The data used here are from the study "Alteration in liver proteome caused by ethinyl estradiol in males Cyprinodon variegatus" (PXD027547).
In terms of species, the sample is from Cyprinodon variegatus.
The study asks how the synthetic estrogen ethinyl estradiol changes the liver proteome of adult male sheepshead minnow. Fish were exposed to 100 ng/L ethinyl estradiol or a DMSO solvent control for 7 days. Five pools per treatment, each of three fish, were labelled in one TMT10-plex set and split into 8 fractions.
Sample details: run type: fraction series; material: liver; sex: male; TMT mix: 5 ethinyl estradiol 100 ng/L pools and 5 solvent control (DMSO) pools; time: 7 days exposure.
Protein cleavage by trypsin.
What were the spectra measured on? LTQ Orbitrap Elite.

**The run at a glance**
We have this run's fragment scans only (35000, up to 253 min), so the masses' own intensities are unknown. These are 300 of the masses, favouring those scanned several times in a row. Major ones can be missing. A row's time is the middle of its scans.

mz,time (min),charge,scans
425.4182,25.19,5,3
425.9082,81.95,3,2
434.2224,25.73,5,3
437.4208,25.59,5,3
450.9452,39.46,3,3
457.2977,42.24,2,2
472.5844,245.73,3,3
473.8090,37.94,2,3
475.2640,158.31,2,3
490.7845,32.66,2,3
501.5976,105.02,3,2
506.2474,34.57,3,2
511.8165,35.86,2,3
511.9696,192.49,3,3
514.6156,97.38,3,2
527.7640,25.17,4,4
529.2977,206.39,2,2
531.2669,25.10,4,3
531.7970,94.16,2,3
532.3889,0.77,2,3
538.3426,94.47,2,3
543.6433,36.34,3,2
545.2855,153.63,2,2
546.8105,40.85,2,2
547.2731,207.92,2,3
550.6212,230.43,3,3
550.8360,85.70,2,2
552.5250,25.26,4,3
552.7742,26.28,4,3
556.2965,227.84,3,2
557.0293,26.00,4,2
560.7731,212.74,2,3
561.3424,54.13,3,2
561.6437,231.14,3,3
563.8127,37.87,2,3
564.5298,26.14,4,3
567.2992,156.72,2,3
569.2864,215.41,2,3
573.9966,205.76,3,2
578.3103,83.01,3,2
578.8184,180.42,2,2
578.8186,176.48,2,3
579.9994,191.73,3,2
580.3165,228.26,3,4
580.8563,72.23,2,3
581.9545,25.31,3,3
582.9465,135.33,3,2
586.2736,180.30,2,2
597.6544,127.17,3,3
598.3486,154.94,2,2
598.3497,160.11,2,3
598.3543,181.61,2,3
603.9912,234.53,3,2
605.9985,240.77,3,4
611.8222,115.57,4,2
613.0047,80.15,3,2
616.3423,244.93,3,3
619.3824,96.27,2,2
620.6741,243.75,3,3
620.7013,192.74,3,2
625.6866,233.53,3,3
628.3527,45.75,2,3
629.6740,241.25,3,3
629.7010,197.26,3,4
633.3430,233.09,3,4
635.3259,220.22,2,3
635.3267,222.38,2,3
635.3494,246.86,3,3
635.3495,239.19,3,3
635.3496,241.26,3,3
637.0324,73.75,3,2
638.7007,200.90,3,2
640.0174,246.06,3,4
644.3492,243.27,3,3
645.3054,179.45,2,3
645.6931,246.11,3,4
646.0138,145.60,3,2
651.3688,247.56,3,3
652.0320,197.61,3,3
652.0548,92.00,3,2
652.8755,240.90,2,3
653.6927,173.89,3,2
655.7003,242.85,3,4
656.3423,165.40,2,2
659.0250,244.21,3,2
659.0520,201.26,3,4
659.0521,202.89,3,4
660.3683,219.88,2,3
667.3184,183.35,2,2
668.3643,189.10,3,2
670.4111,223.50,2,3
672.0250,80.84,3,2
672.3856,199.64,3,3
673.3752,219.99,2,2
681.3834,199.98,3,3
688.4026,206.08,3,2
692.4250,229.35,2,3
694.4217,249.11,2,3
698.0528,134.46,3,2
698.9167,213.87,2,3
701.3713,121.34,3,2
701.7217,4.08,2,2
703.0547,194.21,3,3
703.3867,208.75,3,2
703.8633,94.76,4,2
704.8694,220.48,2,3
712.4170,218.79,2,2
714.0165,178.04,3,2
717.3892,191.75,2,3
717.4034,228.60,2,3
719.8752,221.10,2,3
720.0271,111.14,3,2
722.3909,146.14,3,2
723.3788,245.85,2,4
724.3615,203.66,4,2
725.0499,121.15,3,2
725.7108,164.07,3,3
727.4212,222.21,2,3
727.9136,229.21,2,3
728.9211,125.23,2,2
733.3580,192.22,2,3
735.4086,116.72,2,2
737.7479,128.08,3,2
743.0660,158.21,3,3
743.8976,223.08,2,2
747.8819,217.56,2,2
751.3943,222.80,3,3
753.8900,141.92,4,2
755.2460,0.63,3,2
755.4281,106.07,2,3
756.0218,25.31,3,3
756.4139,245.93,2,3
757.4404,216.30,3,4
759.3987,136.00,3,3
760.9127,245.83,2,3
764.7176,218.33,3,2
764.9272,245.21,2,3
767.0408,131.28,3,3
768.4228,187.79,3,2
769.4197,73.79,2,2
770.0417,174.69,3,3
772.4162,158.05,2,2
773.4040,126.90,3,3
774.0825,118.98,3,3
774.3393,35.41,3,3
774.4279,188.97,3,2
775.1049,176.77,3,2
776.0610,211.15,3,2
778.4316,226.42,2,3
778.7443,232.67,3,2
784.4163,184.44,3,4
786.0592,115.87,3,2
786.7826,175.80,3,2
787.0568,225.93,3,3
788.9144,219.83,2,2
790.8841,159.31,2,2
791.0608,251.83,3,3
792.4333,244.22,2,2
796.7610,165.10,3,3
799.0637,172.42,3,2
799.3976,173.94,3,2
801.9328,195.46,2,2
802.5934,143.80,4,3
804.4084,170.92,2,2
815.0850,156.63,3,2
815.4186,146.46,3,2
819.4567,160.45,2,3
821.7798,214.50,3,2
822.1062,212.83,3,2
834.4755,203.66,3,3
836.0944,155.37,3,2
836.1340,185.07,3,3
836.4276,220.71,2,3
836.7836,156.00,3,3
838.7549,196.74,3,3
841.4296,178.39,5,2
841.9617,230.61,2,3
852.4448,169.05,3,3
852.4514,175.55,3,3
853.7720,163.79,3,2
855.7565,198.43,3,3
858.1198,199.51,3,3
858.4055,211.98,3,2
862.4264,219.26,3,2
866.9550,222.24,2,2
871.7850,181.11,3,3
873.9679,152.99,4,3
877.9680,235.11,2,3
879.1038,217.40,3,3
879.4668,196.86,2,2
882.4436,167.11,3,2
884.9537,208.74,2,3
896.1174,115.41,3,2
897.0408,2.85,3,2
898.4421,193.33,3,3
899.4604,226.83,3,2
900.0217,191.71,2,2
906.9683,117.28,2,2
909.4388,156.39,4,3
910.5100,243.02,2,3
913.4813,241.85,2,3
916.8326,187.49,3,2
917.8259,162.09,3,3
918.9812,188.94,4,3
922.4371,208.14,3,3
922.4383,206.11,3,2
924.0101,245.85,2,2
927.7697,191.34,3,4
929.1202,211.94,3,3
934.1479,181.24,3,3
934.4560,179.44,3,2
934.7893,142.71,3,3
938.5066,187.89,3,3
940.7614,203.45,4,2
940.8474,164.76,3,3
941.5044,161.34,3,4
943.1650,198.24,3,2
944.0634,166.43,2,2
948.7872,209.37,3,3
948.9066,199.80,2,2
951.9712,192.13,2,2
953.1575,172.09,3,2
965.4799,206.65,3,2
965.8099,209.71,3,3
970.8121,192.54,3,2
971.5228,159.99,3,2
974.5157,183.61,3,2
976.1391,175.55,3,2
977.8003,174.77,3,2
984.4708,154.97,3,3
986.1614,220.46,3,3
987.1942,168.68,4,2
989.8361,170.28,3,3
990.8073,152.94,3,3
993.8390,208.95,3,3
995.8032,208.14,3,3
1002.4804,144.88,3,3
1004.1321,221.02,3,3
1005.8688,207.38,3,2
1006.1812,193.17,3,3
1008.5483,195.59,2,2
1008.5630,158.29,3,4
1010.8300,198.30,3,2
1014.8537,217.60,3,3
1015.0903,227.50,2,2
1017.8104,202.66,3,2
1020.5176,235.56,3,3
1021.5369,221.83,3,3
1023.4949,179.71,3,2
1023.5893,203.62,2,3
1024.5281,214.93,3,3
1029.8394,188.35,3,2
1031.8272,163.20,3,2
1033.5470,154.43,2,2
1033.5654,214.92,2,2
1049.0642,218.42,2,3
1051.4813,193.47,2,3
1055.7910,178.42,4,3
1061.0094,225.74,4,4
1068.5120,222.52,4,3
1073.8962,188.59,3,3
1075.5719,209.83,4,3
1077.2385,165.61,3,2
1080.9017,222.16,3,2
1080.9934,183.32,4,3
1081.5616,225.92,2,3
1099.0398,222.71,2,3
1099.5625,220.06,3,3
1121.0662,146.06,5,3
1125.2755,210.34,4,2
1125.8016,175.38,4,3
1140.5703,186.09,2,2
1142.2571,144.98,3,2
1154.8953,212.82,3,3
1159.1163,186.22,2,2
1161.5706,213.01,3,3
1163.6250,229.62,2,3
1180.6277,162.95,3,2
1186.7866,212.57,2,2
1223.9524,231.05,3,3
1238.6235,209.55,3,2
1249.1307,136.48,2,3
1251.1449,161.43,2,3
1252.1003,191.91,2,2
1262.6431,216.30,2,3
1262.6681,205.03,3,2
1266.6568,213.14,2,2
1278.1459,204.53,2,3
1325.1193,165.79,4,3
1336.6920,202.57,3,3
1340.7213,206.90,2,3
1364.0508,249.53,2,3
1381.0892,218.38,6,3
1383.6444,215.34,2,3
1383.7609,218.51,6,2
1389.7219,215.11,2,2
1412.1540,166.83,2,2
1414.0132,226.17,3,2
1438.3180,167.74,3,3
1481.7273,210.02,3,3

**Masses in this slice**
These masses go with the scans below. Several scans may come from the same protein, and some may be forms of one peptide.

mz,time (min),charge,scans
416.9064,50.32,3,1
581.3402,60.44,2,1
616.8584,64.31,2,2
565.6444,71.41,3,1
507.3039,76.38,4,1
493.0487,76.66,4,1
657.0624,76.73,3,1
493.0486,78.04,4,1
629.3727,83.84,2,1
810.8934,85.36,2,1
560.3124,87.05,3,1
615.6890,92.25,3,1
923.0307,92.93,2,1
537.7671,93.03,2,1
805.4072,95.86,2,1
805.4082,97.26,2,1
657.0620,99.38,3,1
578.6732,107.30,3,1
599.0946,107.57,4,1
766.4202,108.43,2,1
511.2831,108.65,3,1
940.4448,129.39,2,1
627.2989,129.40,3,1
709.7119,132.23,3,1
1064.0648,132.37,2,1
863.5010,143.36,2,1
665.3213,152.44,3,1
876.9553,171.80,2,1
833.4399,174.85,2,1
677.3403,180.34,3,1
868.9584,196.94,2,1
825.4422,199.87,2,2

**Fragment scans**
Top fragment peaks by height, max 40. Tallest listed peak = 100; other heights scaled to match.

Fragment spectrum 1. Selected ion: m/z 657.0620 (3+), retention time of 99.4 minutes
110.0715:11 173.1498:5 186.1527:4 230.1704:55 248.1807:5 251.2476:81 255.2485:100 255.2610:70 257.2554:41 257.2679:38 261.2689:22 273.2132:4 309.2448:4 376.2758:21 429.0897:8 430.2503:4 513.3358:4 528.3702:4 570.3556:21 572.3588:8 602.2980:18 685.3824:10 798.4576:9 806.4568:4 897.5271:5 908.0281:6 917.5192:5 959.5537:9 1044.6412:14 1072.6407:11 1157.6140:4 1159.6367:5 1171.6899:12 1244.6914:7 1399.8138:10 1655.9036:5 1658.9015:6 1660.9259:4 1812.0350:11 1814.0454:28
Top hit: (tmt)-AEGDK(tmt)LVIDGHK(tmt) (99%)
From: Glyceraldehyde-3-phosphate dehydrogenase (A0A3Q2G876)
Interpreted peaks:
| m/z | ion |
|---|---|
| 110.0715 | H immonium |
| 230.1704 | tag ion |
| 273.2132 | a1 |
| 376.2758 | y1 |
| 430.2503 | b2 |
| 513.3358 | y2 |
| 570.3556 | y3 |
| 602.2980 | b4 |
| 685.3824 | y4 |
| 798.4576 | y5 |
| 897.5271 | y6 |
| 959.5537 | b5 |
| 1044.6412 | a6 |
| 1072.6407 | b6 |
| 1399.8138 | b9 |

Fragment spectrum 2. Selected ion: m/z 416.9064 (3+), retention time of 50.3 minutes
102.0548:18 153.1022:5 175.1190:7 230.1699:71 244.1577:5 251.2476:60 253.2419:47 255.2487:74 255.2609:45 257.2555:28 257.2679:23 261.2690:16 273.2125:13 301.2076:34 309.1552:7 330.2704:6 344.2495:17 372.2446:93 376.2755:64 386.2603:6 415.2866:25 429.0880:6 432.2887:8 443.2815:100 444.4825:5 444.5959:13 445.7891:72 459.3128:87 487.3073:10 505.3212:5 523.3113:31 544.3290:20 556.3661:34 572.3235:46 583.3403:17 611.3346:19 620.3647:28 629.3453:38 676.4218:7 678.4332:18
Top hit: (tmt)-AAAEGPM(ox)K(tmt) (99%)
From: Glyceraldehyde-3-phosphate dehydrogenase (A0A3Q2G876)
Interpreted peaks:
| m/z | ion |
|---|---|
| 102.0548 | E immonium |
| 230.1699 | tag ion |
| 273.2125 | a1 |
| 301.2076 | b1 |
| 344.2495 | a2 |
| 372.2446 | b2 |
| 376.2755 | y1 |
| 415.2866 | a3 |
| 443.2815 | b3 |
| 459.3128 | y2-CH4SO |
| 523.3113 | y2 |
| 544.3290 | a4 |
| 556.3661 | y3-CH4SO |
| 572.3235 | b4 |
| 611.3346 | b5-H2O |
| 620.3647 | y3 |
| 629.3453 | b5 |

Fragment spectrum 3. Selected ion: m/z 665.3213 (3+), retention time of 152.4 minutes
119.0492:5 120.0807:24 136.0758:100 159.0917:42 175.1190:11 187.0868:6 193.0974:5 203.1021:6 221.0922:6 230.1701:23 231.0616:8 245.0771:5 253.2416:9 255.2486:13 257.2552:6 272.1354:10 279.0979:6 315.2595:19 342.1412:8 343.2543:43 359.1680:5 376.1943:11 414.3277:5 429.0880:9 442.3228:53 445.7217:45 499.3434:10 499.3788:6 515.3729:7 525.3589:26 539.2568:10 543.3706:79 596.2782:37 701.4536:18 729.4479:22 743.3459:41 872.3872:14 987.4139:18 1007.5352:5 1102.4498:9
Top hit: (tmt)-LVTWYDN(deam)EFGYSNR (99%)
From: Glyceraldehyde-3-phosphate dehydrogenase (A0A3Q2G876)
Interpreted peaks:
| m/z | ion |
|---|---|
| 120.0807 | F immonium |
| 136.0758 | Y immonium |
| 159.0917 | W immonium |
| 175.1190 | y1 |
| 193.0974 | GY-CO internal |
| 221.0922 | GY internal |
| 230.1701 | tag ion |
| 231.0616 | DN(deam) internal |
| 245.0771 | N(deam)E internal |
| 272.1354 | y2-NH3 |
| 279.0979 | YD internal |
| 315.2595 | a1 |
| 343.2543 | b1 |
| 359.1680 | y3-NH3 |
| 376.1943 | y3 |
| 414.3277 | a2 |
| 442.3228 | b2 |
| 515.3729 | a3 |
| 525.3589 | b3-H2O |
| 539.2568 | y4 |
| 543.3706 | b3 |
| 596.2782 | y5 |
| 701.4536 | a4 |
| 729.4479 | b4 |
| 743.3459 | y6 |
| 872.3872 | y7 |
| 987.4139 | y8 |
| 1007.5352 | b6 |
| 1102.4498 | y9 |

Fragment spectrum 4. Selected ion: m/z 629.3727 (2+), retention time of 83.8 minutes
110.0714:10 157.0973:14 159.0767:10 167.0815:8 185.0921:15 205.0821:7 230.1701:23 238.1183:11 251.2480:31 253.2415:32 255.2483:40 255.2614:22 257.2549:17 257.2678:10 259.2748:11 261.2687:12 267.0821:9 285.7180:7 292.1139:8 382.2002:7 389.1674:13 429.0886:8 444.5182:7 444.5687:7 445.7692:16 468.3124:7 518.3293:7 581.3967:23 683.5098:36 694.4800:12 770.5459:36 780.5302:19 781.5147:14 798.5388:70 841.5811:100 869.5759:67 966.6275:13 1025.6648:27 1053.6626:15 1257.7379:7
Top hit: (tmt)-RVIISAPSAD (75%)
From: Glyceraldehyde-3-phosphate dehydrogenase (A0A3Q2G876), if the peptide is right
Interpreted peaks:
| m/z | ion |
|---|---|
| 205.0821 | y2 |
| 230.1701 | tag ion |
| 292.1139 | y3 |
| 389.1674 | y4 |
| 468.3124 | b2-NH3 |
| 518.3293 | b8-H2O^2 |
| 581.3967 | b3-NH3 |
| 694.4800 | b4-NH3 |
| 770.5459 | a5 |
| 780.5302 | b5-H2O |
| 781.5147 | b5-NH3 |
| 798.5388 | b5 |
| 841.5811 | a6 |
| 869.5759 | b6 |
| 966.6275 | b7 |
| 1025.6648 | a8 |
| 1053.6626 | b8 |
| 1257.7379 | precursor |

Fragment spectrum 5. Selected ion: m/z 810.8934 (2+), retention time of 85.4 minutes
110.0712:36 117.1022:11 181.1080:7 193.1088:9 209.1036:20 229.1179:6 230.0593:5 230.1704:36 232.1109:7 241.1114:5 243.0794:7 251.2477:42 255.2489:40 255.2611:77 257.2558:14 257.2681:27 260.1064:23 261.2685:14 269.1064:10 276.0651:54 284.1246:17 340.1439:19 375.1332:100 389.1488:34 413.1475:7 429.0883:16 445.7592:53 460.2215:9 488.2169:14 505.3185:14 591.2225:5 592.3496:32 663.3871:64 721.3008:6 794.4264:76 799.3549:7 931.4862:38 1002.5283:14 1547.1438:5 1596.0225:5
Top hit: VC(cam)DLMAHMASK(tmt)E (99%)
From: Glyceraldehyde-3-phosphate dehydrogenase (A0A3Q2G876)
Interpreted peaks:
| m/z | ion |
|---|---|
| 110.0712 | H immonium |
| 181.1080 | AH-CO internal |
| 209.1036 | AH internal |
| 229.1179 | DL internal |
| 230.1704 | tag ion |
| 232.1109 | a2 |
| 241.1114 | HM-CO internal |
| 260.1064 | b2 |
| 269.1064 | HM internal |
| 276.0651 | C(cam)D internal |
| 340.1439 | MAH internal |
| 375.1332 | b3 |
| 389.1488 | C(cam)DL internal |
| 460.2215 | a4 |
| 488.2169 | b4 |
| 505.3185 | y2 |
| 592.3496 | y3 |
| 663.3871 | y4 |
| 794.4264 | y5 |
| 931.4862 | y6 |
| 1002.5283 | y7 |

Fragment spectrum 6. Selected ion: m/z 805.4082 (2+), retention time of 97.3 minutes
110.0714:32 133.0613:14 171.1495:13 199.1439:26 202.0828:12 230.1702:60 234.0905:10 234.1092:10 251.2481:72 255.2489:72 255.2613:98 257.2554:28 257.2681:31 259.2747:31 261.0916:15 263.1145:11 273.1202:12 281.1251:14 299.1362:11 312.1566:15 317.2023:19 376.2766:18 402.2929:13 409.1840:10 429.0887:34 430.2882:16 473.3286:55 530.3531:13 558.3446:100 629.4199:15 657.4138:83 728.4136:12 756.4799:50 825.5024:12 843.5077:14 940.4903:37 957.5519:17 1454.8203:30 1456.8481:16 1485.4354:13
Top hit: (tmt)-SLQVVSNASC(cam)TTN (99%)
From: Glyceraldehyde-3-phosphate dehydrogenase (A0A3Q2G876)
Interpreted peaks:
| m/z | ion |
|---|---|
| 133.0613 | y1 |
| 230.1702 | tag ion |
| 234.1092 | y2 |
| 273.1202 | SNA internal |
| 317.2023 | b1 |
| 402.2929 | a2 |
| 430.2882 | b2 |
| 530.3531 | a3 |
| 558.3446 | b3 |
| 629.4199 | a4 |
| 657.4138 | b4 |
| 756.4799 | b5 |
| 825.5024 | b6-H2O |
| 843.5077 | b6 |
| 957.5519 | b7 |

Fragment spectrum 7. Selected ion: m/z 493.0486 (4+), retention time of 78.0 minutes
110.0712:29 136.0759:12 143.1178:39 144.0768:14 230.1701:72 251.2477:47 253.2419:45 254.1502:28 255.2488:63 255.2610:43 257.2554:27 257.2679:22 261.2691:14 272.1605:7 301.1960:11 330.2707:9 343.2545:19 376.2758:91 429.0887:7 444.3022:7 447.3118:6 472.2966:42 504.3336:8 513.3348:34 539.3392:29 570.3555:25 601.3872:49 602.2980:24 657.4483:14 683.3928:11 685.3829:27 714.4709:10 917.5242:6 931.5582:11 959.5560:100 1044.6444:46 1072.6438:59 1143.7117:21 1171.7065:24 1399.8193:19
Same neutral mass as scan 1, in a different charge state, but 21 min earlier. Recurring here: scan 1's b4, b5, b6, b9, y1, y2, y3 and y4.
Top hit: (tmt)-AEGDK(tmt)LVIDGHK(tmt) (99%)
From: Glyceraldehyde-3-phosphate dehydrogenase (A0A3Q2G876)
Interpreted peaks:
| m/z | ion |
|---|---|
| 110.0712 | H immonium |
| 230.1701 | tag ion |
| 376.2758 | y1 |
| 513.3348 | y2 |
| 570.3555 | y3 |
| 602.2980 | b4 |
| 685.3829 | y4 |
| 931.5582 | a5 |
| 959.5560 | b5 |
| 1044.6444 | a6 |
| 1072.6438 | b6 |
| 1143.7117 | a7 |
| 1171.7065 | b7 |
| 1399.8193 | b9 |

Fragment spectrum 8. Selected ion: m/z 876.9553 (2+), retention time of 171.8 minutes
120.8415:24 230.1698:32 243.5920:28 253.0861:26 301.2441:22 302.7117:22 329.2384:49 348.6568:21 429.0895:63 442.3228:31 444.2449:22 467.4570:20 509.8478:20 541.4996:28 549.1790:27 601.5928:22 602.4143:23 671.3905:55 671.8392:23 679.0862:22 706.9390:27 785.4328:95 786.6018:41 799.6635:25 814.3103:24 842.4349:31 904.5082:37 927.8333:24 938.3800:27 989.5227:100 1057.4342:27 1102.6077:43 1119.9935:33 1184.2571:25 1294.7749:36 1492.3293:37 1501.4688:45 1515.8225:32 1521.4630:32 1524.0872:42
Top hit: (tmt)-VINDNFGIVEGLM(ox)S (99%)
From: Glyceraldehyde-3-phosphate dehydrogenase (A0A3Q2G876)
Interpreted peaks:
| m/z | ion |
|---|---|
| 230.1698 | tag ion |
| 253.0861 | y2 |
| 301.2441 | a1 |
| 329.2384 | b1 |
| 442.3228 | b2 |
| 671.3905 | b4 |
| 785.4328 | b5 |
| 989.5227 | b7 |
| 1102.6077 | b8 |

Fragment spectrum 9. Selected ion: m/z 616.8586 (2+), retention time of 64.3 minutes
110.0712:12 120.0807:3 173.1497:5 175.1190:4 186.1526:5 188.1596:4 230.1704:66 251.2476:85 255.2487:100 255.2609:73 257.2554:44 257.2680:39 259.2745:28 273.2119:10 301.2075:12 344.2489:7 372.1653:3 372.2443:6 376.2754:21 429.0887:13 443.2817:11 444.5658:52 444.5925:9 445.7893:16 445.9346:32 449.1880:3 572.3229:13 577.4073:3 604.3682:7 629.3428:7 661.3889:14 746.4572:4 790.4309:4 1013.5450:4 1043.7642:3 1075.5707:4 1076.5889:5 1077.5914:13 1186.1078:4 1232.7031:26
Compared with scan 2, the neutral mass is about 15.99 Da lighter. Recurring here: scan 2's b1, b2, b3, b4, b5 and y1. Shifted by that mass: scan 2's y3 to 604.3682.
Top hit: (tmt)-AAAEGPMK(tmt) (90%)
From: Glyceraldehyde-3-phosphate dehydrogenase (A0A3Q2G876)
Interpreted peaks:
| m/z | ion |
|---|---|
| 230.1704 | tag ion |
| 273.2119 | a1 |
| 301.2075 | b1 |
| 344.2489 | a2 |
| 372.2443 | b2 |
| 376.2754 | y1 |
| 443.2817 | b3 |
| 572.3229 | b4 |
| 604.3682 | y3 |
| 629.3428 | b5 |
| 661.3889 | y4 |
| 790.4309 | y5 |
| 1232.7031 | precursor |

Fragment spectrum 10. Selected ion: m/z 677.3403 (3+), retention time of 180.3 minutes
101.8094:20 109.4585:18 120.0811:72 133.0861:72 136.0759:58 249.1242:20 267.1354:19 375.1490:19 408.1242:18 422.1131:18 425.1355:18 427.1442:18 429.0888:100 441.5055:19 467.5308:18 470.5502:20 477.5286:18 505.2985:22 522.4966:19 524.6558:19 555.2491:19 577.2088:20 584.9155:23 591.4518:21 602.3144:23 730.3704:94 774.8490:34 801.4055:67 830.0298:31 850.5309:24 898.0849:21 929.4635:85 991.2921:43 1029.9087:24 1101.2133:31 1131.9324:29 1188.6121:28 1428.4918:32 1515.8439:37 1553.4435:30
Top hit: (tmt)-WGEAGAQYVVESTGVFT (85%)
From: Glyceraldehyde-3-phosphate dehydrogenase (A0A3Q2G876)
Interpreted peaks:
| m/z | ion |
|---|---|
| 120.0811 | F immonium |
| 136.0759 | Y immonium |
| 249.1242 | y2-H2O |
| 267.1354 | y2 |
| 375.1490 | ESTG internal |
| 602.3144 | b3 |
| 730.3704 | b5 |
| 801.4055 | b6 |
| 929.4635 | b7 |

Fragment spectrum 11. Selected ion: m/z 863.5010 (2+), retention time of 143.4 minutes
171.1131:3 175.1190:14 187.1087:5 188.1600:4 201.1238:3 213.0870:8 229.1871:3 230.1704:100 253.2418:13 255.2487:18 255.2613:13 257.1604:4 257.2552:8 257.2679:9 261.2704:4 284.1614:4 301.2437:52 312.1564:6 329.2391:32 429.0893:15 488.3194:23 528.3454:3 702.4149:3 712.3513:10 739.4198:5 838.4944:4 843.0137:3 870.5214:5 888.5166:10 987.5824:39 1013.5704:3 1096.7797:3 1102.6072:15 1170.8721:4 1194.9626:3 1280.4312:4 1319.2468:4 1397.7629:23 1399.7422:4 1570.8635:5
Top hit: (tmt)-VPTPN(deam)VSVVDLTVR (99%)
From: Glyceraldehyde-3-phosphate dehydrogenase (A0A3Q2G876)
Interpreted peaks:
| m/z | ion |
|---|---|
| 175.1190 | y1 |
| 187.1087 | VS internal |
| 201.1238 | TV internal |
| 213.0870 | PN(deam) internal |
| 230.1704 | tag ion |
| 257.1604 | y2-NH3 |
| 301.2437 | a1 |
| 312.1564 | PN(deam)V internal |
| 329.2391 | b1 |
| 488.3194 | y4 |
| 702.4149 | y6 |
| 739.4198 | b5 |
| 838.4944 | b6 |
| 888.5166 | y8 |
| 987.5824 | y9 |
| 1102.6072 | y10 |
| 1397.7629 | y13 |

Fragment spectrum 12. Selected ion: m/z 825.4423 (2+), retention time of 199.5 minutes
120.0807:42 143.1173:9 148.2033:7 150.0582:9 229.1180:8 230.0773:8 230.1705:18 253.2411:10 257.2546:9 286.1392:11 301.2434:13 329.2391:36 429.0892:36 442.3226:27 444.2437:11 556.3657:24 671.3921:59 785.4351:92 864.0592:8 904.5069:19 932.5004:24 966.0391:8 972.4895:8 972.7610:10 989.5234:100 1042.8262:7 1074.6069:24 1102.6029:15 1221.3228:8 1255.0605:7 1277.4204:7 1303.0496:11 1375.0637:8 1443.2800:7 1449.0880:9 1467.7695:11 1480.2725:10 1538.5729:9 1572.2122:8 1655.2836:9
Compared with scan 8, the neutral mass is about 103.03 Da lighter. The peaks in common include scan 8's b1, b2, b4, b5, b7 and b8. Shifted by that mass: scan 8's y2 to 150.0582 (y1 here).
Top hit: (tmt)-VINDNFGIVEGLM (99%)
From: Glyceraldehyde-3-phosphate dehydrogenase (A0A3Q2G876)
Interpreted peaks:
| m/z | ion |
|---|---|
| 120.0807 | F immonium |
| 150.0582 | y1 |
| 229.1180 | VE internal |
| 230.0773 | ND internal |
| 230.1705 | tag ion |
| 286.1392 | VEG internal |
| 301.2434 | a1 |
| 329.2391 | b1 |
| 442.3226 | b2 |
| 556.3657 | b3 |
| 671.3921 | b4 |
| 785.4351 | b5 |
| 904.5069 | a6 |
| 932.5004 | b6 |
| 972.4895 | b7-NH3 |
| 989.5234 | b7 |
| 1074.6069 | a8 |
| 1102.6029 | b8 |

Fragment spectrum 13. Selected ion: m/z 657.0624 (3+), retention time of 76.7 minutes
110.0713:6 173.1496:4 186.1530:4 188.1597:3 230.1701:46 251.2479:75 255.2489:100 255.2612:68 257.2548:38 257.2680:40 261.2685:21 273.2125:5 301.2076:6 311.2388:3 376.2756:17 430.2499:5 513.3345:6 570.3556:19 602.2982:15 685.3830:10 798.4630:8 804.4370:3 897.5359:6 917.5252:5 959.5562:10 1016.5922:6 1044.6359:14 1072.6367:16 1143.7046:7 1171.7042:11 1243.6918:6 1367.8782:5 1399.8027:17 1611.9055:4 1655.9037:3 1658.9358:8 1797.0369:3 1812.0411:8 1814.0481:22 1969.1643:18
The same neutral mass as scan 7, at another charge. Shared peaks include that scan's b4, b5, b6, b7, y1, y2, y3 and y4.
Top hit: (tmt)-AEGDK(tmt)LVIDGHK(tmt) (99%)
From: Glyceraldehyde-3-phosphate dehydrogenase (A0A3Q2G876)
Interpreted peaks:
| m/z | ion |
|---|---|
| 110.0713 | H immonium |
| 230.1701 | tag ion |
| 273.2125 | a1 |
| 301.2076 | b1 |
| 376.2756 | y1 |
| 430.2499 | b2 |
| 513.3345 | y2 |
| 570.3556 | y3 |
| 602.2982 | b4 |
| 685.3830 | y4 |
| 798.4630 | y5 |
| 897.5359 | y6 |
| 959.5562 | b5 |
| 1072.6367 | b6 |
| 1171.7042 | b7 |
| 1367.8782 | y8 |
| 1969.1643 | precursor |

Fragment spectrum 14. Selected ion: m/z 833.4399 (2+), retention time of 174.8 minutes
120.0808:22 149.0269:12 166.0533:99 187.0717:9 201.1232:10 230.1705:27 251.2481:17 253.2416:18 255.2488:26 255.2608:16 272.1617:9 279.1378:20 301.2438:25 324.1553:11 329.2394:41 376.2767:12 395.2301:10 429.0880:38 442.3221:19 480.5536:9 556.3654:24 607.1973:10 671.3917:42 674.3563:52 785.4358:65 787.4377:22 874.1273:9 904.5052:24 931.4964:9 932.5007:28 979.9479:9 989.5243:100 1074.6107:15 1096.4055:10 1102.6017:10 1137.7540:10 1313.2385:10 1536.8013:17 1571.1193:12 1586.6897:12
Against scan 12, the neutral mass is about 16.00 Da heavier. Recurring here: that scan's b1, b2, b3, b4, b5, b6, b7 and b8. Shifted by that mass: scan 12's y1 to 166.0533.
Top hit: (tmt)-VINDNFGIVEGLM(ox) (99%)
From: Glyceraldehyde-3-phosphate dehydrogenase (A0A3Q2G876)
Interpreted peaks:
| m/z | ion |
|---|---|
| 120.0808 | F immonium |
| 166.0533 | y1 |
| 187.0717 | EG internal |
| 230.1705 | tag ion |
| 272.1617 | y3-CH4SO |
| 279.1378 | y2 |
| 301.2438 | a1 |
| 329.2394 | b1 |
| 442.3221 | b2 |
| 556.3654 | b3 |
| 671.3917 | b4 |
| 785.4358 | b5 |
| 904.5052 | a6 |
| 932.5007 | b6 |
| 989.5243 | b7 |
| 1074.6107 | a8 |
| 1102.6017 | b8 |

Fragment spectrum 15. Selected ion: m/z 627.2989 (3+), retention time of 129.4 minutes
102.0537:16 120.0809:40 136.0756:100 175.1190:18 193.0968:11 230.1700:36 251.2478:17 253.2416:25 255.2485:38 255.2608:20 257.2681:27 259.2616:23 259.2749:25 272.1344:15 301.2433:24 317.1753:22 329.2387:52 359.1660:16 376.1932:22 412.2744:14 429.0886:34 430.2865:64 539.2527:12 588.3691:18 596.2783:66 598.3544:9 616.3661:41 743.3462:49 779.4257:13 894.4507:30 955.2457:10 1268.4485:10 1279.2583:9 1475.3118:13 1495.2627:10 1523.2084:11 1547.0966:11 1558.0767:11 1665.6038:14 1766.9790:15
Relative to scan 3, the neutral mass is about 114.07 Da lighter. Recurring here: scan 3's y1, y3, y4, y5 and y6.
Top hit: (tmt)-VTWYDNEFGYSNR (99%)
From: Glyceraldehyde-3-phosphate dehydrogenase (A0A3Q2G876)
Interpreted peaks:
| m/z | ion |
|---|---|
| 102.0537 | E immonium |
| 120.0809 | F immonium |
| 136.0756 | Y immonium |
| 175.1190 | y1 |
| 230.1700 | tag ion |
| 272.1344 | y2-NH3 |
| 301.2433 | a1 |
| 329.2387 | b1 |
| 359.1660 | y3-NH3 |
| 376.1932 | y3 |
| 412.2744 | b2-H2O |
| 430.2865 | b2 |
| 539.2527 | y4 |
| 588.3691 | a3 |
| 596.2783 | y5 |
| 598.3544 | b3-H2O |
| 616.3661 | b3 |
| 743.3462 | y6 |
| 779.4257 | b4 |
| 894.4507 | b5 |

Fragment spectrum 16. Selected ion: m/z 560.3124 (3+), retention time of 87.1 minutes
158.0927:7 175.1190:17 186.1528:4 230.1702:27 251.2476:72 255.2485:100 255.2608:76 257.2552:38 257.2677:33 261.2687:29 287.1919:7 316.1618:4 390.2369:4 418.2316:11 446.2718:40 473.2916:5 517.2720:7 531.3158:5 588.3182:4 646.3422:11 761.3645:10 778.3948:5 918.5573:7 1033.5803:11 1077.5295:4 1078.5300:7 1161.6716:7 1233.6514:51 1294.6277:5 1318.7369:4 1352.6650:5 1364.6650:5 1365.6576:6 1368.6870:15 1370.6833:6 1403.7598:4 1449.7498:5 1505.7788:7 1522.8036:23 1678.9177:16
Top hit: (tmt)-GMLDDK(tmt)DLGTR (99%)
From: Sodium/potassium-transporting ATPase subunit beta (A0A3Q2DP49)
Interpreted peaks:
| m/z | ion |
|---|---|
| 158.0927 | y1-NH3 |
| 175.1190 | y1 |
| 230.1702 | tag ion |
| 287.1919 | b1 |
| 316.1618 | y3-NH3 |
| 390.2369 | a2 |
| 418.2316 | b2 |
| 446.2718 | y4 |
| 531.3158 | b3 |
| 588.3182 | DDK(tmt) internal |
| 646.3422 | b4 |
| 761.3645 | b5 |
| 918.5573 | y6 |
| 1033.5803 | y7 |
| 1233.6514 | b7 |
| 1403.7598 | b9 |
| 1678.9177 | precursor |

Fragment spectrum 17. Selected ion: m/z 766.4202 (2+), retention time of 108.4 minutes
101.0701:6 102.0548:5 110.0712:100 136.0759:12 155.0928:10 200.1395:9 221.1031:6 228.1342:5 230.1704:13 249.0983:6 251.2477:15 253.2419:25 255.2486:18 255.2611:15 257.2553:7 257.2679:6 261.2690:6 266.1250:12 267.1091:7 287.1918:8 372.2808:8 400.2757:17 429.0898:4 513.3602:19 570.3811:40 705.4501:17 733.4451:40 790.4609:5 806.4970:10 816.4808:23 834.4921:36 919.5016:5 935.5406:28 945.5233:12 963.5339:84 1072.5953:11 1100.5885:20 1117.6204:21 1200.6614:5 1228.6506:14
Top hit: (tmt)-GILGYTEHQVVS (99%)
From: Glyceraldehyde-3-phosphate dehydrogenase (A0A3Q2G876)
Interpreted peaks:
| m/z | ion |
|---|---|
| 101.0701 | Q immonium |
| 102.0548 | E immonium |
| 110.0712 | H immonium |
| 136.0759 | Y immonium |
| 200.1395 | QV-CO internal |
| 228.1342 | QV internal |
| 230.1704 | tag ion |
| 249.0983 | EH-H2O internal |
| 266.1250 | HQ internal |
| 267.1091 | EH internal |
| 287.1918 | b1 |
| 372.2808 | a2 |
| 400.2757 | b2 |
| 513.3602 | b3 |
| 570.3811 | b4 |
| 705.4501 | a5 |
| 733.4451 | b5 |
| 806.4970 | a6 |
| 816.4808 | b6-H2O |
| 834.4921 | b6 |
| 935.5406 | a7 |
| 945.5233 | b7-H2O |
| 963.5339 | b7 |
| 1072.5953 | a8 |
| 1100.5885 | b8 |
| 1200.6614 | a9 |
| 1228.6506 | b9 |

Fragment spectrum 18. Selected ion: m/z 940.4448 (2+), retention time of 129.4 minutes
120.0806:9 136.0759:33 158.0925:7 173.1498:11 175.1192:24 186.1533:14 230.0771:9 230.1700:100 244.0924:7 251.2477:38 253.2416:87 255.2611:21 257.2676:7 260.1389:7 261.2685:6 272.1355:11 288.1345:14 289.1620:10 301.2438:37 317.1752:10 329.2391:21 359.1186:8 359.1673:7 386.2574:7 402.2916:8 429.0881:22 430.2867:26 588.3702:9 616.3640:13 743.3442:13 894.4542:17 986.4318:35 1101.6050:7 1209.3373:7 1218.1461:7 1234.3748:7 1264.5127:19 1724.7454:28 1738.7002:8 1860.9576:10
Same neutral mass as scan 15, at another charge and at about the same time. The peaks in common include that scan's b1, b2, b3, b5, y1 and y6.
Top hit: (tmt)-VTWYDNEFGYSNR (99%)
From: Glyceraldehyde-3-phosphate dehydrogenase (A0A3Q2G876)
Interpreted peaks:
| m/z | ion |
|---|---|
| 120.0806 | F immonium |
| 136.0759 | Y immonium |
| 158.0925 | y1-NH3 |
| 175.1192 | y1 |
| 230.0771 | DN internal |
| 230.1700 | tag ion |
| 244.0924 | NE internal |
| 260.1389 | TW-CO internal |
| 272.1355 | y2-NH3 |
| 288.1345 | TW internal |
| 289.1620 | y2 |
| 301.2438 | a1 |
| 329.2391 | b1 |
| 359.1186 | DNE internal |
| 359.1673 | y3-NH3 |
| 402.2916 | a2 |
| 430.2867 | b2 |
| 588.3702 | a3 |
| 616.3640 | b3 |
| 743.3442 | y6 |
| 894.4542 | b5 |
| 986.4318 | y8 |
| 1264.5127 | y10 |

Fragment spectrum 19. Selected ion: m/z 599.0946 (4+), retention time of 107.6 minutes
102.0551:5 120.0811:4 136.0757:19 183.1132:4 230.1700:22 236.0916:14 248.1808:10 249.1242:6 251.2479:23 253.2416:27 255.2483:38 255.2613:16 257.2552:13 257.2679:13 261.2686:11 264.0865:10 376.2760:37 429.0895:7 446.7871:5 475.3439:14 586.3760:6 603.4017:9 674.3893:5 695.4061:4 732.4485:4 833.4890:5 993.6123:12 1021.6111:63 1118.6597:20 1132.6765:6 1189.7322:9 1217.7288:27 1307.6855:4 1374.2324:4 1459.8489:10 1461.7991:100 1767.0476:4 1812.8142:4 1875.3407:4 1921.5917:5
Top hit: (tmt)-FK(tmt)GTEPVEDVTEQVK(tmt) (99%)
From: peptidylprolyl isomerase (A0A3Q2E8D5)
Interpreted peaks:
| m/z | ion |
|---|---|
| 102.0551 | E immonium |
| 120.0811 | F immonium |
| 230.1700 | tag ion |
| 376.2760 | y1 |
| 446.7871 | b4^2 |
| 475.3439 | y2 |
| 586.3760 | y3-NH3 |
| 603.4017 | y3 |
| 732.4485 | y4 |
| 833.4890 | y5 |
| 993.6123 | a5 |
| 1021.6111 | b5 |
| 1118.6597 | b6 |
| 1189.7322 | a7 |
| 1217.7288 | b7 |
| 1461.7991 | b9 |

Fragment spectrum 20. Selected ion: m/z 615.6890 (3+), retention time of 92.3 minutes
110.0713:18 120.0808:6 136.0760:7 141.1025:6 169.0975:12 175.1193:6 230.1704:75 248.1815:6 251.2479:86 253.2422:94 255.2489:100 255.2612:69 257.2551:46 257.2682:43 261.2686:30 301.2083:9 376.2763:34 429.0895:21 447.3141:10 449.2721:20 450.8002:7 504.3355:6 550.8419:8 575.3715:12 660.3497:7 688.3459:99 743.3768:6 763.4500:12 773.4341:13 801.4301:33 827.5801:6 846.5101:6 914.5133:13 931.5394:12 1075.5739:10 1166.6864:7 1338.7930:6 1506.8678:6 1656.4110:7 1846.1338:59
Top hit: (tmt)-GASQN(deam)IIPASTGAAK(tmt) (90%)
From: Glyceraldehyde-3-phosphate dehydrogenase (A0A3Q2G876)
Interpreted peaks:
| m/z | ion |
|---|---|
| 230.1704 | tag ion |
| 376.2763 | y1 |
| 447.3141 | y2 |
| 575.3715 | y4 |
| 660.3497 | a5 |
| 688.3459 | b5 |
| 763.4500 | y6 |
| 773.4341 | a6 |
| 801.4301 | b6 |
| 914.5133 | b7 |
| 931.5394 | y8 |

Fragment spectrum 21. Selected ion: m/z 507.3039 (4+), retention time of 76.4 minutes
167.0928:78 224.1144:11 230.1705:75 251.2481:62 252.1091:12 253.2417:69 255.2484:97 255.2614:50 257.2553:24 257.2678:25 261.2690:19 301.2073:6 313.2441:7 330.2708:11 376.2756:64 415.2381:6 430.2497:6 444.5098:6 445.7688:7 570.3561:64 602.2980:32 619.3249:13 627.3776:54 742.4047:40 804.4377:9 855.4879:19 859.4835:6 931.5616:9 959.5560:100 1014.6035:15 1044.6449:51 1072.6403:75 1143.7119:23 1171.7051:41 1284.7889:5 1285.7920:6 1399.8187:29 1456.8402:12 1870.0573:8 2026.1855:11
Compared with scan 13, the neutral mass is about 57.02 Da heavier. The peaks in common include that scan's b1, b2, b4, b5, b6, b7 and y1. Moved by the same mass: scan 13's y2 to 570.3561, y3 to 627.3776, y4 to 742.4047, y5 to 855.4879.
Top hit: (tmt)-AEGDK(tmt)LVIDGH(cam)K(tmt) (90%)
From: Glyceraldehyde-3-phosphate dehydrogenase (A0A3Q2G876)
Interpreted peaks:
| m/z | ion |
|---|---|
| 224.1144 | GH(cam)-CO internal |
| 230.1705 | tag ion |
| 252.1091 | GH(cam) internal |
| 301.2073 | b1 |
| 376.2756 | y1 |
| 430.2497 | b2 |
| 570.3561 | y2 |
| 602.2980 | b4 |
| 627.3776 | y3 |
| 742.4047 | y4 |
| 855.4879 | y5 |
| 931.5616 | a5 |
| 959.5560 | b5 |
| 1044.6449 | a6 |
| 1072.6403 | b6 |
| 1143.7119 | a7 |
| 1171.7051 | b7 |
| 1284.7889 | b8 |
| 1285.7920 | b8 13C |
| 1399.8187 | b9 |
| 1456.8402 | b10 |
| 2026.1855 | precursor |

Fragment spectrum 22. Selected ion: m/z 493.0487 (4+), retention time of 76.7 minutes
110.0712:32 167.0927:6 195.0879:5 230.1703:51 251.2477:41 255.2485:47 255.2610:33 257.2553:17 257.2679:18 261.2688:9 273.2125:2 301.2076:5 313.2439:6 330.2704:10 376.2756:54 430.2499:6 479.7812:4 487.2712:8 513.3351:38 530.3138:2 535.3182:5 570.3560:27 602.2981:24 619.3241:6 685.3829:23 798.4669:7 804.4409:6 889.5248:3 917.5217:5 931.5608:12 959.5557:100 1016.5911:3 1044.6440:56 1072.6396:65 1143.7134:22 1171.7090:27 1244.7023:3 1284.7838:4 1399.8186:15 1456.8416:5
The same neutral mass as scan 13, in a different charge state and at about the same time. Recurring here: scan 13's b5, b6, b7, y1, y2, y3, y4 and y5.
Top hit: (tmt)-AEGDK(tmt)LVIDGHK(tmt) (99%)
From: Glyceraldehyde-3-phosphate dehydrogenase (A0A3Q2G876)
Interpreted peaks:
| m/z | ion |
|---|---|
| 110.0712 | H immonium |
| 167.0927 | GH-CO internal |
| 195.0879 | GH internal |
| 230.1703 | tag ion |
| 273.2125 | a1 |
| 301.2076 | b1 |
| 376.2756 | y1 |
| 430.2499 | b2 |
| 487.2712 | b3 |
| 513.3351 | y2 |
| 530.3138 | GDK(tmt) internal |
| 570.3560 | y3 |
| 602.2981 | b4 |
| 685.3829 | y4 |
| 798.4669 | y5 |
| 931.5608 | a5 |
| 959.5557 | b5 |
| 1044.6440 | a6 |
| 1072.6396 | b6 |
| 1143.7134 | a7 |
| 1171.7090 | b7 |
| 1284.7838 | b8 |
| 1399.8186 | b9 |
| 1456.8416 | b10 |

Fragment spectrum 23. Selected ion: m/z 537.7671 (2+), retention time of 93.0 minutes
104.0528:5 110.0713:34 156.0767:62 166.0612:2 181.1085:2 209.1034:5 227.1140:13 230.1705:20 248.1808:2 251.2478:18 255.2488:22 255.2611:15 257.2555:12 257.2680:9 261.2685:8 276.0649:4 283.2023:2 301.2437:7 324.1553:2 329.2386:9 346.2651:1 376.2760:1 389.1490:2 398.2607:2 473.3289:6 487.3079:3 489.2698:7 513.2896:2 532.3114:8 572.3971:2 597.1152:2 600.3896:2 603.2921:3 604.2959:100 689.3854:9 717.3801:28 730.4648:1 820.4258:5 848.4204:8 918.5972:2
Top hit: (tmt)-VC(cam)DLMAH (99%)
From: Glyceraldehyde-3-phosphate dehydrogenase (A0A3Q2G876)
Interpreted peaks:
| m/z | ion |
|---|---|
| 104.0528 | M immonium |
| 110.0713 | H immonium |
| 156.0767 | y1 |
| 209.1034 | y2-H2O |
| 227.1140 | y2 |
| 230.1705 | tag ion |
| 276.0649 | C(cam)D internal |
| 301.2437 | a1 |
| 329.2386 | b1 |
| 389.1490 | C(cam)DL internal |
| 489.2698 | b2 |
| 604.2959 | b3 |
| 689.3854 | a4 |
| 717.3801 | b4 |
| 820.4258 | a5 |
| 848.4204 | b5 |

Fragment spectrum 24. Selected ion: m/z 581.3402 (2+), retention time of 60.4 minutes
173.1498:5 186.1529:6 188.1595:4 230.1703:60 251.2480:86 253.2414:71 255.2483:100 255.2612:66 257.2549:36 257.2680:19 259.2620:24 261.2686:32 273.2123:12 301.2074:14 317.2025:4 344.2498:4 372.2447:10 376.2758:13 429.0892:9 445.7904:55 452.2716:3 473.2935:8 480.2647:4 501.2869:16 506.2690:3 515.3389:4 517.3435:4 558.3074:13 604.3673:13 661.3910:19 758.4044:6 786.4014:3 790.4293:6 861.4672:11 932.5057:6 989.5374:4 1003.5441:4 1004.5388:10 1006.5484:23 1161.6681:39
Relative to scan 9, the neutral mass is about 71.04 Da lighter. Recurring here: scan 9's b1, b2, y1, y3, y4 and y5. Moved by the same mass: scan 9's b4 to 501.2869 (b3 here), b5 to 558.3074 (b4 here).
Top hit: (tmt)-AAEGPMK(tmt) (98%)
From: Glyceraldehyde-3-phosphate dehydrogenase (A0A3Q2G876)
Interpreted peaks:
| m/z | ion |
|---|---|
| 230.1703 | tag ion |
| 273.2123 | a1 |
| 301.2074 | b1 |
| 344.2498 | a2 |
| 372.2447 | b2 |
| 376.2758 | y1 |
| 473.2935 | a3 |
| 501.2869 | b3 |
| 558.3074 | b4 |
| 604.3673 | y3 |
| 661.3910 | y4 |
| 758.4044 | a6 |
| 786.4014 | b6 |
| 790.4293 | y5 |
| 861.4672 | y6 |
| 1161.6681 | precursor |

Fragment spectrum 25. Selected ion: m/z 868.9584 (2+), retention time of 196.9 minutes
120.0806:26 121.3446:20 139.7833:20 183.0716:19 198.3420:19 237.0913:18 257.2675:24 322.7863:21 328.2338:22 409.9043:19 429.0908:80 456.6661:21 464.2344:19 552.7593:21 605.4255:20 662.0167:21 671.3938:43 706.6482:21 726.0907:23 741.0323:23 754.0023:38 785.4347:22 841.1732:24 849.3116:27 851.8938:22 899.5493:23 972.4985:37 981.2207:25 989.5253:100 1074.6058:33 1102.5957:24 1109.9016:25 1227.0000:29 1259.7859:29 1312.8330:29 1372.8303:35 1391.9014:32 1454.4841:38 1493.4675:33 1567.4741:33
Compared with scan 8, this peptide measures about 15.99 Da lighter. Recurring here: that scan's b4, b5, b7 and b8. Moved by the same mass: that scan's y2 to 237.0913.
Top hit: (tmt)-VINDNFGIVEGLMS (70%)
From: Glyceraldehyde-3-phosphate dehydrogenase (A0A3Q2G876), if the peptide is right
Interpreted peaks:
| m/z | ion |
|---|---|
| 120.0806 | F immonium |
| 237.0913 | y2 |
| 671.3938 | b4 |
| 785.4347 | b5 |
| 972.4985 | b7-NH3 |
| 989.5253 | b7 |
| 1102.5957 | b8 |

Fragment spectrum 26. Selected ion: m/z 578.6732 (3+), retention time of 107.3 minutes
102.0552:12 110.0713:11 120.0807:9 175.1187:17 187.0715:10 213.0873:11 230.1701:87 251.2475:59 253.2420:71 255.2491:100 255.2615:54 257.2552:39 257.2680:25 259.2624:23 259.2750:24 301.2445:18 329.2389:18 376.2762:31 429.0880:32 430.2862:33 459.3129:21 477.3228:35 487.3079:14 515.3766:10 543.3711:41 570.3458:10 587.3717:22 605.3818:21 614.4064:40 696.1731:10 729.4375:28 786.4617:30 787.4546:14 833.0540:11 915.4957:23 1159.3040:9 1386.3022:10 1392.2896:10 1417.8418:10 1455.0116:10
Top hit: (tmt)-VTLAN(deam)GETLQTK(tmt) (99%)
From: Ubiquinone biosynthesis monooxygenase COQ6, mitochondrial (COQ6, A0A3Q2EKU4)
Interpreted peaks:
| m/z | ion |
|---|---|
| 102.0552 | E immonium |
| 230.1701 | tag ion |
| 301.2445 | a1 |
| 329.2389 | b1 |
| 376.2762 | y1 |
| 430.2862 | b2 |
| 459.3129 | y2-H2O |
| 477.3228 | y2 |
| 515.3766 | a3 |
| 543.3711 | b3 |
| 587.3717 | y3-H2O |
| 605.3818 | y3 |
| 614.4064 | b4 |
| 729.4375 | b5 |
| 786.4617 | b6 |
| 915.4957 | b7 |

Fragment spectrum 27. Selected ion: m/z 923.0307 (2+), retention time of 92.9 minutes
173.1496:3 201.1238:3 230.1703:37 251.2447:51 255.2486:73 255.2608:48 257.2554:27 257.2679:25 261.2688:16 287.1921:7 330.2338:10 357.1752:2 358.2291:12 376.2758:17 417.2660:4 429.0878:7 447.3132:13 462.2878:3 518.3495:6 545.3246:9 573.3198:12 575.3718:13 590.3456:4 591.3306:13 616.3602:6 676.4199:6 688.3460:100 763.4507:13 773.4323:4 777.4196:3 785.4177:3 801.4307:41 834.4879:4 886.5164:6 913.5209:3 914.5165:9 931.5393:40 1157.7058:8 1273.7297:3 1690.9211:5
Same neutral mass as scan 20, at another charge. Recurring here: that scan's b5, b6, b7, y1, y2, y4, y6 and y8.
Top hit: (tmt)-GASQN(deam)IIPASTGAAK(tmt) (99%)
From: Glyceraldehyde-3-phosphate dehydrogenase (A0A3Q2G876)
Interpreted peaks:
| m/z | ion |
|---|---|
| 230.1703 | tag ion |
| 287.1921 | b1 |
| 330.2338 | a2 |
| 357.1752 | QN(deam)I internal |
| 358.2291 | b2 |
| 376.2758 | y1 |
| 417.2660 | a3 |
| 447.3132 | y2 |
| 518.3495 | y3 |
| 545.3246 | a4 |
| 573.3198 | b4 |
| 575.3718 | y4 |
| 676.4199 | y5 |
| 688.3460 | b5 |
| 763.4507 | y6 |
| 773.4323 | a6 |
| 801.4307 | b6 |
| 834.4879 | y7 |
| 886.5164 | a7 |
| 914.5165 | b7 |
| 931.5393 | y8 |
| 1157.7058 | y10 |

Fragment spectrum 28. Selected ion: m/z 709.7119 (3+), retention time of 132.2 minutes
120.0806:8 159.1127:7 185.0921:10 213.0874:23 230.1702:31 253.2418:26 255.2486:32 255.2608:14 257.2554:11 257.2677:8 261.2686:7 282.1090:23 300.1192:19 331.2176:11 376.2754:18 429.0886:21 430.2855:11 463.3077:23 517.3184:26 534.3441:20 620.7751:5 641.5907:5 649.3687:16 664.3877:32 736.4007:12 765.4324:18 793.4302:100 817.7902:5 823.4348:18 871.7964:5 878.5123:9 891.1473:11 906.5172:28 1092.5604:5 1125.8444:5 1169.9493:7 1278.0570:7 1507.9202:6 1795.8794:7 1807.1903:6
Top hit: (tmt)-TVSFELPDSVSSDASK(tmt) (99%)
From: Lysosomal-associated membrane protein 2 (A0A3Q2CFV5)
Interpreted peaks:
| m/z | ion |
|---|---|
| 120.0806 | F immonium |
| 185.0921 | PD-CO internal |
| 213.0874 | PD internal |
| 230.1702 | tag ion |
| 282.1090 | PDS-H2O internal |
| 300.1192 | PDS internal |
| 331.2176 | b1 |
| 376.2754 | y1 |
| 430.2855 | b2 |
| 463.3077 | y2 |
| 517.3184 | b3 |
| 534.3441 | y3 |
| 649.3687 | y4 |
| 664.3877 | b4 |
| 736.4007 | y5 |
| 765.4324 | a5 |
| 793.4302 | b5 |
| 823.4348 | y6 |
| 878.5123 | a6 |
| 906.5172 | b6 |

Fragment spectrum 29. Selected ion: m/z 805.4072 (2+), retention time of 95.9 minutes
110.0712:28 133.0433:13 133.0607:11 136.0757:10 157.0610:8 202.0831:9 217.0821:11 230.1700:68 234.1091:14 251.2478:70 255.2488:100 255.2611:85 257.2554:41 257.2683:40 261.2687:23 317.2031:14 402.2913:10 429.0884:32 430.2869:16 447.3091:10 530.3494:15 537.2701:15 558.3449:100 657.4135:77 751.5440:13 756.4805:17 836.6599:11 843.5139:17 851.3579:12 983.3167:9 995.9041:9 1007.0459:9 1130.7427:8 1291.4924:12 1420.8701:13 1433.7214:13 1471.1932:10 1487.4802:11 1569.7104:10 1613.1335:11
Same precursor as scan 6. Shared peaks include that scan's b1, b2, b3, b4, b5, b6, y1 and y2.
Top hit: (tmt)-SLQVVSNASC(cam)TTN (99%)
From: Glyceraldehyde-3-phosphate dehydrogenase (A0A3Q2G876)
Interpreted peaks:
| m/z | ion |
|---|---|
| 133.0433 | C(cam) immonium |
| 133.0607 | y1 |
| 217.0821 | y2-NH3 |
| 230.1700 | tag ion |
| 234.1091 | y2 |
| 317.2031 | b1 |
| 402.2913 | a2 |
| 430.2869 | b2 |
| 530.3494 | a3 |
| 558.3449 | b3 |
| 657.4135 | b4 |
| 756.4805 | b5 |
| 843.5139 | b6 |

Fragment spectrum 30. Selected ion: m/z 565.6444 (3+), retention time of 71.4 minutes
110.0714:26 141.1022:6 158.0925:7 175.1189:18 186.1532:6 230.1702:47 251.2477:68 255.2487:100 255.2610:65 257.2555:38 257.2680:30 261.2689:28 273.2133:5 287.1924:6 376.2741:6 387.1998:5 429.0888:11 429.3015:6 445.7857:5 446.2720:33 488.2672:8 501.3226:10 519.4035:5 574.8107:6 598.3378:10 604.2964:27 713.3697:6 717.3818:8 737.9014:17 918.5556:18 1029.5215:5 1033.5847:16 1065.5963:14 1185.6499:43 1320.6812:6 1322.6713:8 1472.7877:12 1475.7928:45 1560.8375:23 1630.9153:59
Against scan 16, this peptide measures about 16.00 Da heavier. The peaks in common include that scan's b1, y1, y4, y6 and y7.
Top hit: (tmt)-GM(ox)LDDK(tmt)DLGTR (90%)
From: Sodium/potassium-transporting ATPase subunit beta (A0A3Q2DP49)
Interpreted peaks:
| m/z | ion |
|---|---|
| 158.0925 | y1-NH3 |
| 175.1189 | y1 |
| 230.1702 | tag ion |
| 287.1924 | b1 |
| 446.2720 | y4 |
| 574.8107 | y8^2 |
| 598.3378 | b4-CH4SO |
| 713.3697 | b5-CH4SO |
| 918.5556 | y6 |
| 1033.5847 | y7 |
| 1185.6499 | b7-CH4SO |

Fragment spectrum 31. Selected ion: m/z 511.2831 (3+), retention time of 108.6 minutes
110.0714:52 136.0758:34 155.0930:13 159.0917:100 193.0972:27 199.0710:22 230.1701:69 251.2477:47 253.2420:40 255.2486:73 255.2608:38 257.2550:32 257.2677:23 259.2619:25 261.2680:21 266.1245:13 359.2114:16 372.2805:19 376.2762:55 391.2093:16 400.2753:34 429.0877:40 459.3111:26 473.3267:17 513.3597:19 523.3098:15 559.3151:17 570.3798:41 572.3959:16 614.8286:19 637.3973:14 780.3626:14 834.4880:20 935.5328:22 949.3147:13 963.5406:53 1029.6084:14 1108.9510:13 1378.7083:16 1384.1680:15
The same neutral mass as scan 17, at another charge and at about the same time. Shared peaks include that scan's b2, b3, b4, b6 and b7.
Top hit: (tmt)-GILGYTEHQVVS (99%)
From: Glyceraldehyde-3-phosphate dehydrogenase (A0A3Q2G876)
Interpreted peaks:
| m/z | ion |
|---|---|
| 110.0714 | H immonium |
| 136.0758 | Y immonium |
| 230.1701 | tag ion |
| 372.2805 | a2 |
| 400.2753 | b2 |
| 513.3597 | b3 |
| 570.3798 | b4 |
| 614.8286 | b9^2 |
| 834.4880 | b6 |
| 935.5328 | a7 |
| 963.5406 | b7 |

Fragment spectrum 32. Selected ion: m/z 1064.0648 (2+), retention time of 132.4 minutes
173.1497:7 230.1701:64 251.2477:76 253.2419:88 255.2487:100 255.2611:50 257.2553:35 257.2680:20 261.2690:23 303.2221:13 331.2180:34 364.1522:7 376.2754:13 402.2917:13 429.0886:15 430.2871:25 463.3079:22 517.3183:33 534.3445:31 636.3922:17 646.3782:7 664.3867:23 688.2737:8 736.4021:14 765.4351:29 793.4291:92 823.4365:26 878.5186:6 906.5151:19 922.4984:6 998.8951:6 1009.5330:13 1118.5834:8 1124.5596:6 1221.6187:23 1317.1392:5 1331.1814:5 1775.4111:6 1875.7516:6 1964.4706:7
Same neutral mass as scan 28, at another charge and at about the same time. The peaks in common include scan 28's b4, b5, b6, y1, y2, y3, y5 and y6.
Top hit: (tmt)-TVSFELPDSVSSDASK(tmt) (99%)
From: Lysosomal-associated membrane protein 2 (A0A3Q2CFV5)
Interpreted peaks:
| m/z | ion |
|---|---|
| 230.1701 | tag ion |
| 303.2221 | a1 |
| 331.2180 | b1 |
| 364.1522 | SFE internal |
| 376.2754 | y1 |
| 402.2917 | a2 |
| 430.2871 | b2 |
| 463.3079 | y2 |
| 517.3183 | b3 |
| 534.3445 | y3 |
| 636.3922 | a4 |
| 646.3782 | b4-H2O |
| 664.3867 | b4 |
| 736.4021 | y5 |
| 765.4351 | a5 |
| 793.4291 | b5 |
| 823.4365 | y6 |
| 878.5186 | a6 |
| 906.5151 | b6 |
| 922.4984 | y7 |
| 1009.5330 | y8 |
| 1118.5834 | b8 |
| 1124.5596 | y9 |
| 1221.6187 | y10 |

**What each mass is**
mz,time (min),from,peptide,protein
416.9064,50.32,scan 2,(tmt)-AAAEGPM(ox)K(tmt),Glyceraldehyde-3-phosphate dehydrogenase (A0A3Q2G876)
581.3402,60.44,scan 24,(tmt)-AAEGPMK(tmt),Glyceraldehyde-3-phosphate dehydrogenase (A0A3Q2G876)
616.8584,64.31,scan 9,(tmt)-AAAEGPMK(tmt),Glyceraldehyde-3-phosphate dehydrogenase (A0A3Q2G876)
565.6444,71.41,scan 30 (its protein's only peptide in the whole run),(tmt)-GM(ox)LDDK(tmt)DLGTR,Sodium/potassium-transporting ATPase subunit beta (A0A3Q2DP49) (rests on one peptide)
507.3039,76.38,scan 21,(tmt)-AEGDK(tmt)LVIDGH(cam)K(tmt),Glyceraldehyde-3-phosphate dehydrogenase (A0A3Q2G876)
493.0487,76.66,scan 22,(tmt)-AEGDK(tmt)LVIDGHK(tmt),Glyceraldehyde-3-phosphate dehydrogenase (A0A3Q2G876)
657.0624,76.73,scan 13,(tmt)-AEGDK(tmt)LVIDGHK(tmt),Glyceraldehyde-3-phosphate dehydrogenase (A0A3Q2G876)
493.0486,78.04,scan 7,(tmt)-AEGDK(tmt)LVIDGHK(tmt),Glyceraldehyde-3-phosphate dehydrogenase (A0A3Q2G876)
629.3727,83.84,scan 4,(tmt)-RVIISAPSAD (uncertain),"Glyceraldehyde-3-phosphate dehydrogenase (A0A3Q2G876), if the peptide is right"
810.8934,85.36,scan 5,VC(cam)DLMAHMASK(tmt)E,Glyceraldehyde-3-phosphate dehydrogenase (A0A3Q2G876)
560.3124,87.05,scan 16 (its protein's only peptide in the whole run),(tmt)-GMLDDK(tmt)DLGTR,Sodium/potassium-transporting ATPase subunit beta (A0A3Q2DP49) (rests on one peptide)
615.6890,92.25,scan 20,(tmt)-GASQN(deam)IIPASTGAAK(tmt),Glyceraldehyde-3-phosphate dehydrogenase (A0A3Q2G876)
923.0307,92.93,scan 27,(tmt)-GASQN(deam)IIPASTGAAK(tmt),Glyceraldehyde-3-phosphate dehydrogenase (A0A3Q2G876)
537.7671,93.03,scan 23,(tmt)-VC(cam)DLMAH,Glyceraldehyde-3-phosphate dehydrogenase (A0A3Q2G876)
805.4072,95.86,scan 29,(tmt)-SLQVVSNASC(cam)TTN,Glyceraldehyde-3-phosphate dehydrogenase (A0A3Q2G876)
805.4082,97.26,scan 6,(tmt)-SLQVVSNASC(cam)TTN,Glyceraldehyde-3-phosphate dehydrogenase (A0A3Q2G876)
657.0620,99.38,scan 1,(tmt)-AEGDK(tmt)LVIDGHK(tmt),Glyceraldehyde-3-phosphate dehydrogenase (A0A3Q2G876)
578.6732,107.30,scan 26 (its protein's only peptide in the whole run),(tmt)-VTLAN(deam)GETLQTK(tmt),COQ6 (rests on one peptide)
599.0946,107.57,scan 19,(tmt)-FK(tmt)GTEPVEDVTEQVK(tmt),peptidylprolyl isomerase (A0A3Q2E8D5)
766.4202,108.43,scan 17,(tmt)-GILGYTEHQVVS,Glyceraldehyde-3-phosphate dehydrogenase (A0A3Q2G876)
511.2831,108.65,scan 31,(tmt)-GILGYTEHQVVS,Glyceraldehyde-3-phosphate dehydrogenase (A0A3Q2G876)
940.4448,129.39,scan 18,(tmt)-VTWYDNEFGYSNR,Glyceraldehyde-3-phosphate dehydrogenase (A0A3Q2G876)
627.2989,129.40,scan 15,(tmt)-VTWYDNEFGYSNR,Glyceraldehyde-3-phosphate dehydrogenase (A0A3Q2G876)
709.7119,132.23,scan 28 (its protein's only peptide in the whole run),(tmt)-TVSFELPDSVSSDASK(tmt),Lysosomal-associated membrane protein 2 (A0A3Q2CFV5) (rests on one peptide)
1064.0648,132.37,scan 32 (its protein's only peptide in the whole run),(tmt)-TVSFELPDSVSSDASK(tmt),Lysosomal-associated membrane protein 2 (A0A3Q2CFV5) (rests on one peptide)
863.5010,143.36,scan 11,(tmt)-VPTPN(deam)VSVVDLTVR,Glyceraldehyde-3-phosphate dehydrogenase (A0A3Q2G876)
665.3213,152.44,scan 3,(tmt)-LVTWYDN(deam)EFGYSNR,Glyceraldehyde-3-phosphate dehydrogenase (A0A3Q2G876)
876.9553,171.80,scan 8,(tmt)-VINDNFGIVEGLM(ox)S,Glyceraldehyde-3-phosphate dehydrogenase (A0A3Q2G876)
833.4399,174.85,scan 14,(tmt)-VINDNFGIVEGLM(ox),Glyceraldehyde-3-phosphate dehydrogenase (A0A3Q2G876)
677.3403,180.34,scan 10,(tmt)-WGEAGAQYVVESTGVFT,Glyceraldehyde-3-phosphate dehydrogenase (A0A3Q2G876)
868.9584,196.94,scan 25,(tmt)-VINDNFGIVEGLMS (uncertain),"Glyceraldehyde-3-phosphate dehydrogenase (A0A3Q2G876), if the peptide is right"
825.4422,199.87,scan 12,(tmt)-VINDNFGIVEGLM,Glyceraldehyde-3-phosphate dehydrogenase (A0A3Q2G876)

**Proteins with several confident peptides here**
- Scans 1, 2, 3, 5, 6, 7, 8, 9, 10, 11, 12, 13, 14, 15, 17, 18, 20, 21, 22, 23, 24, 27, 29 and 31: 14 peptides of Glyceraldehyde-3-phosphate dehydrogenase (A0A3Q2G876). These scans cover residues 60-71, 85-101, 141-153, 161-174, 199-213, 233-246, 262-281 and 308-333 of its 333 residues. Scans 4 and 25 may belong here too.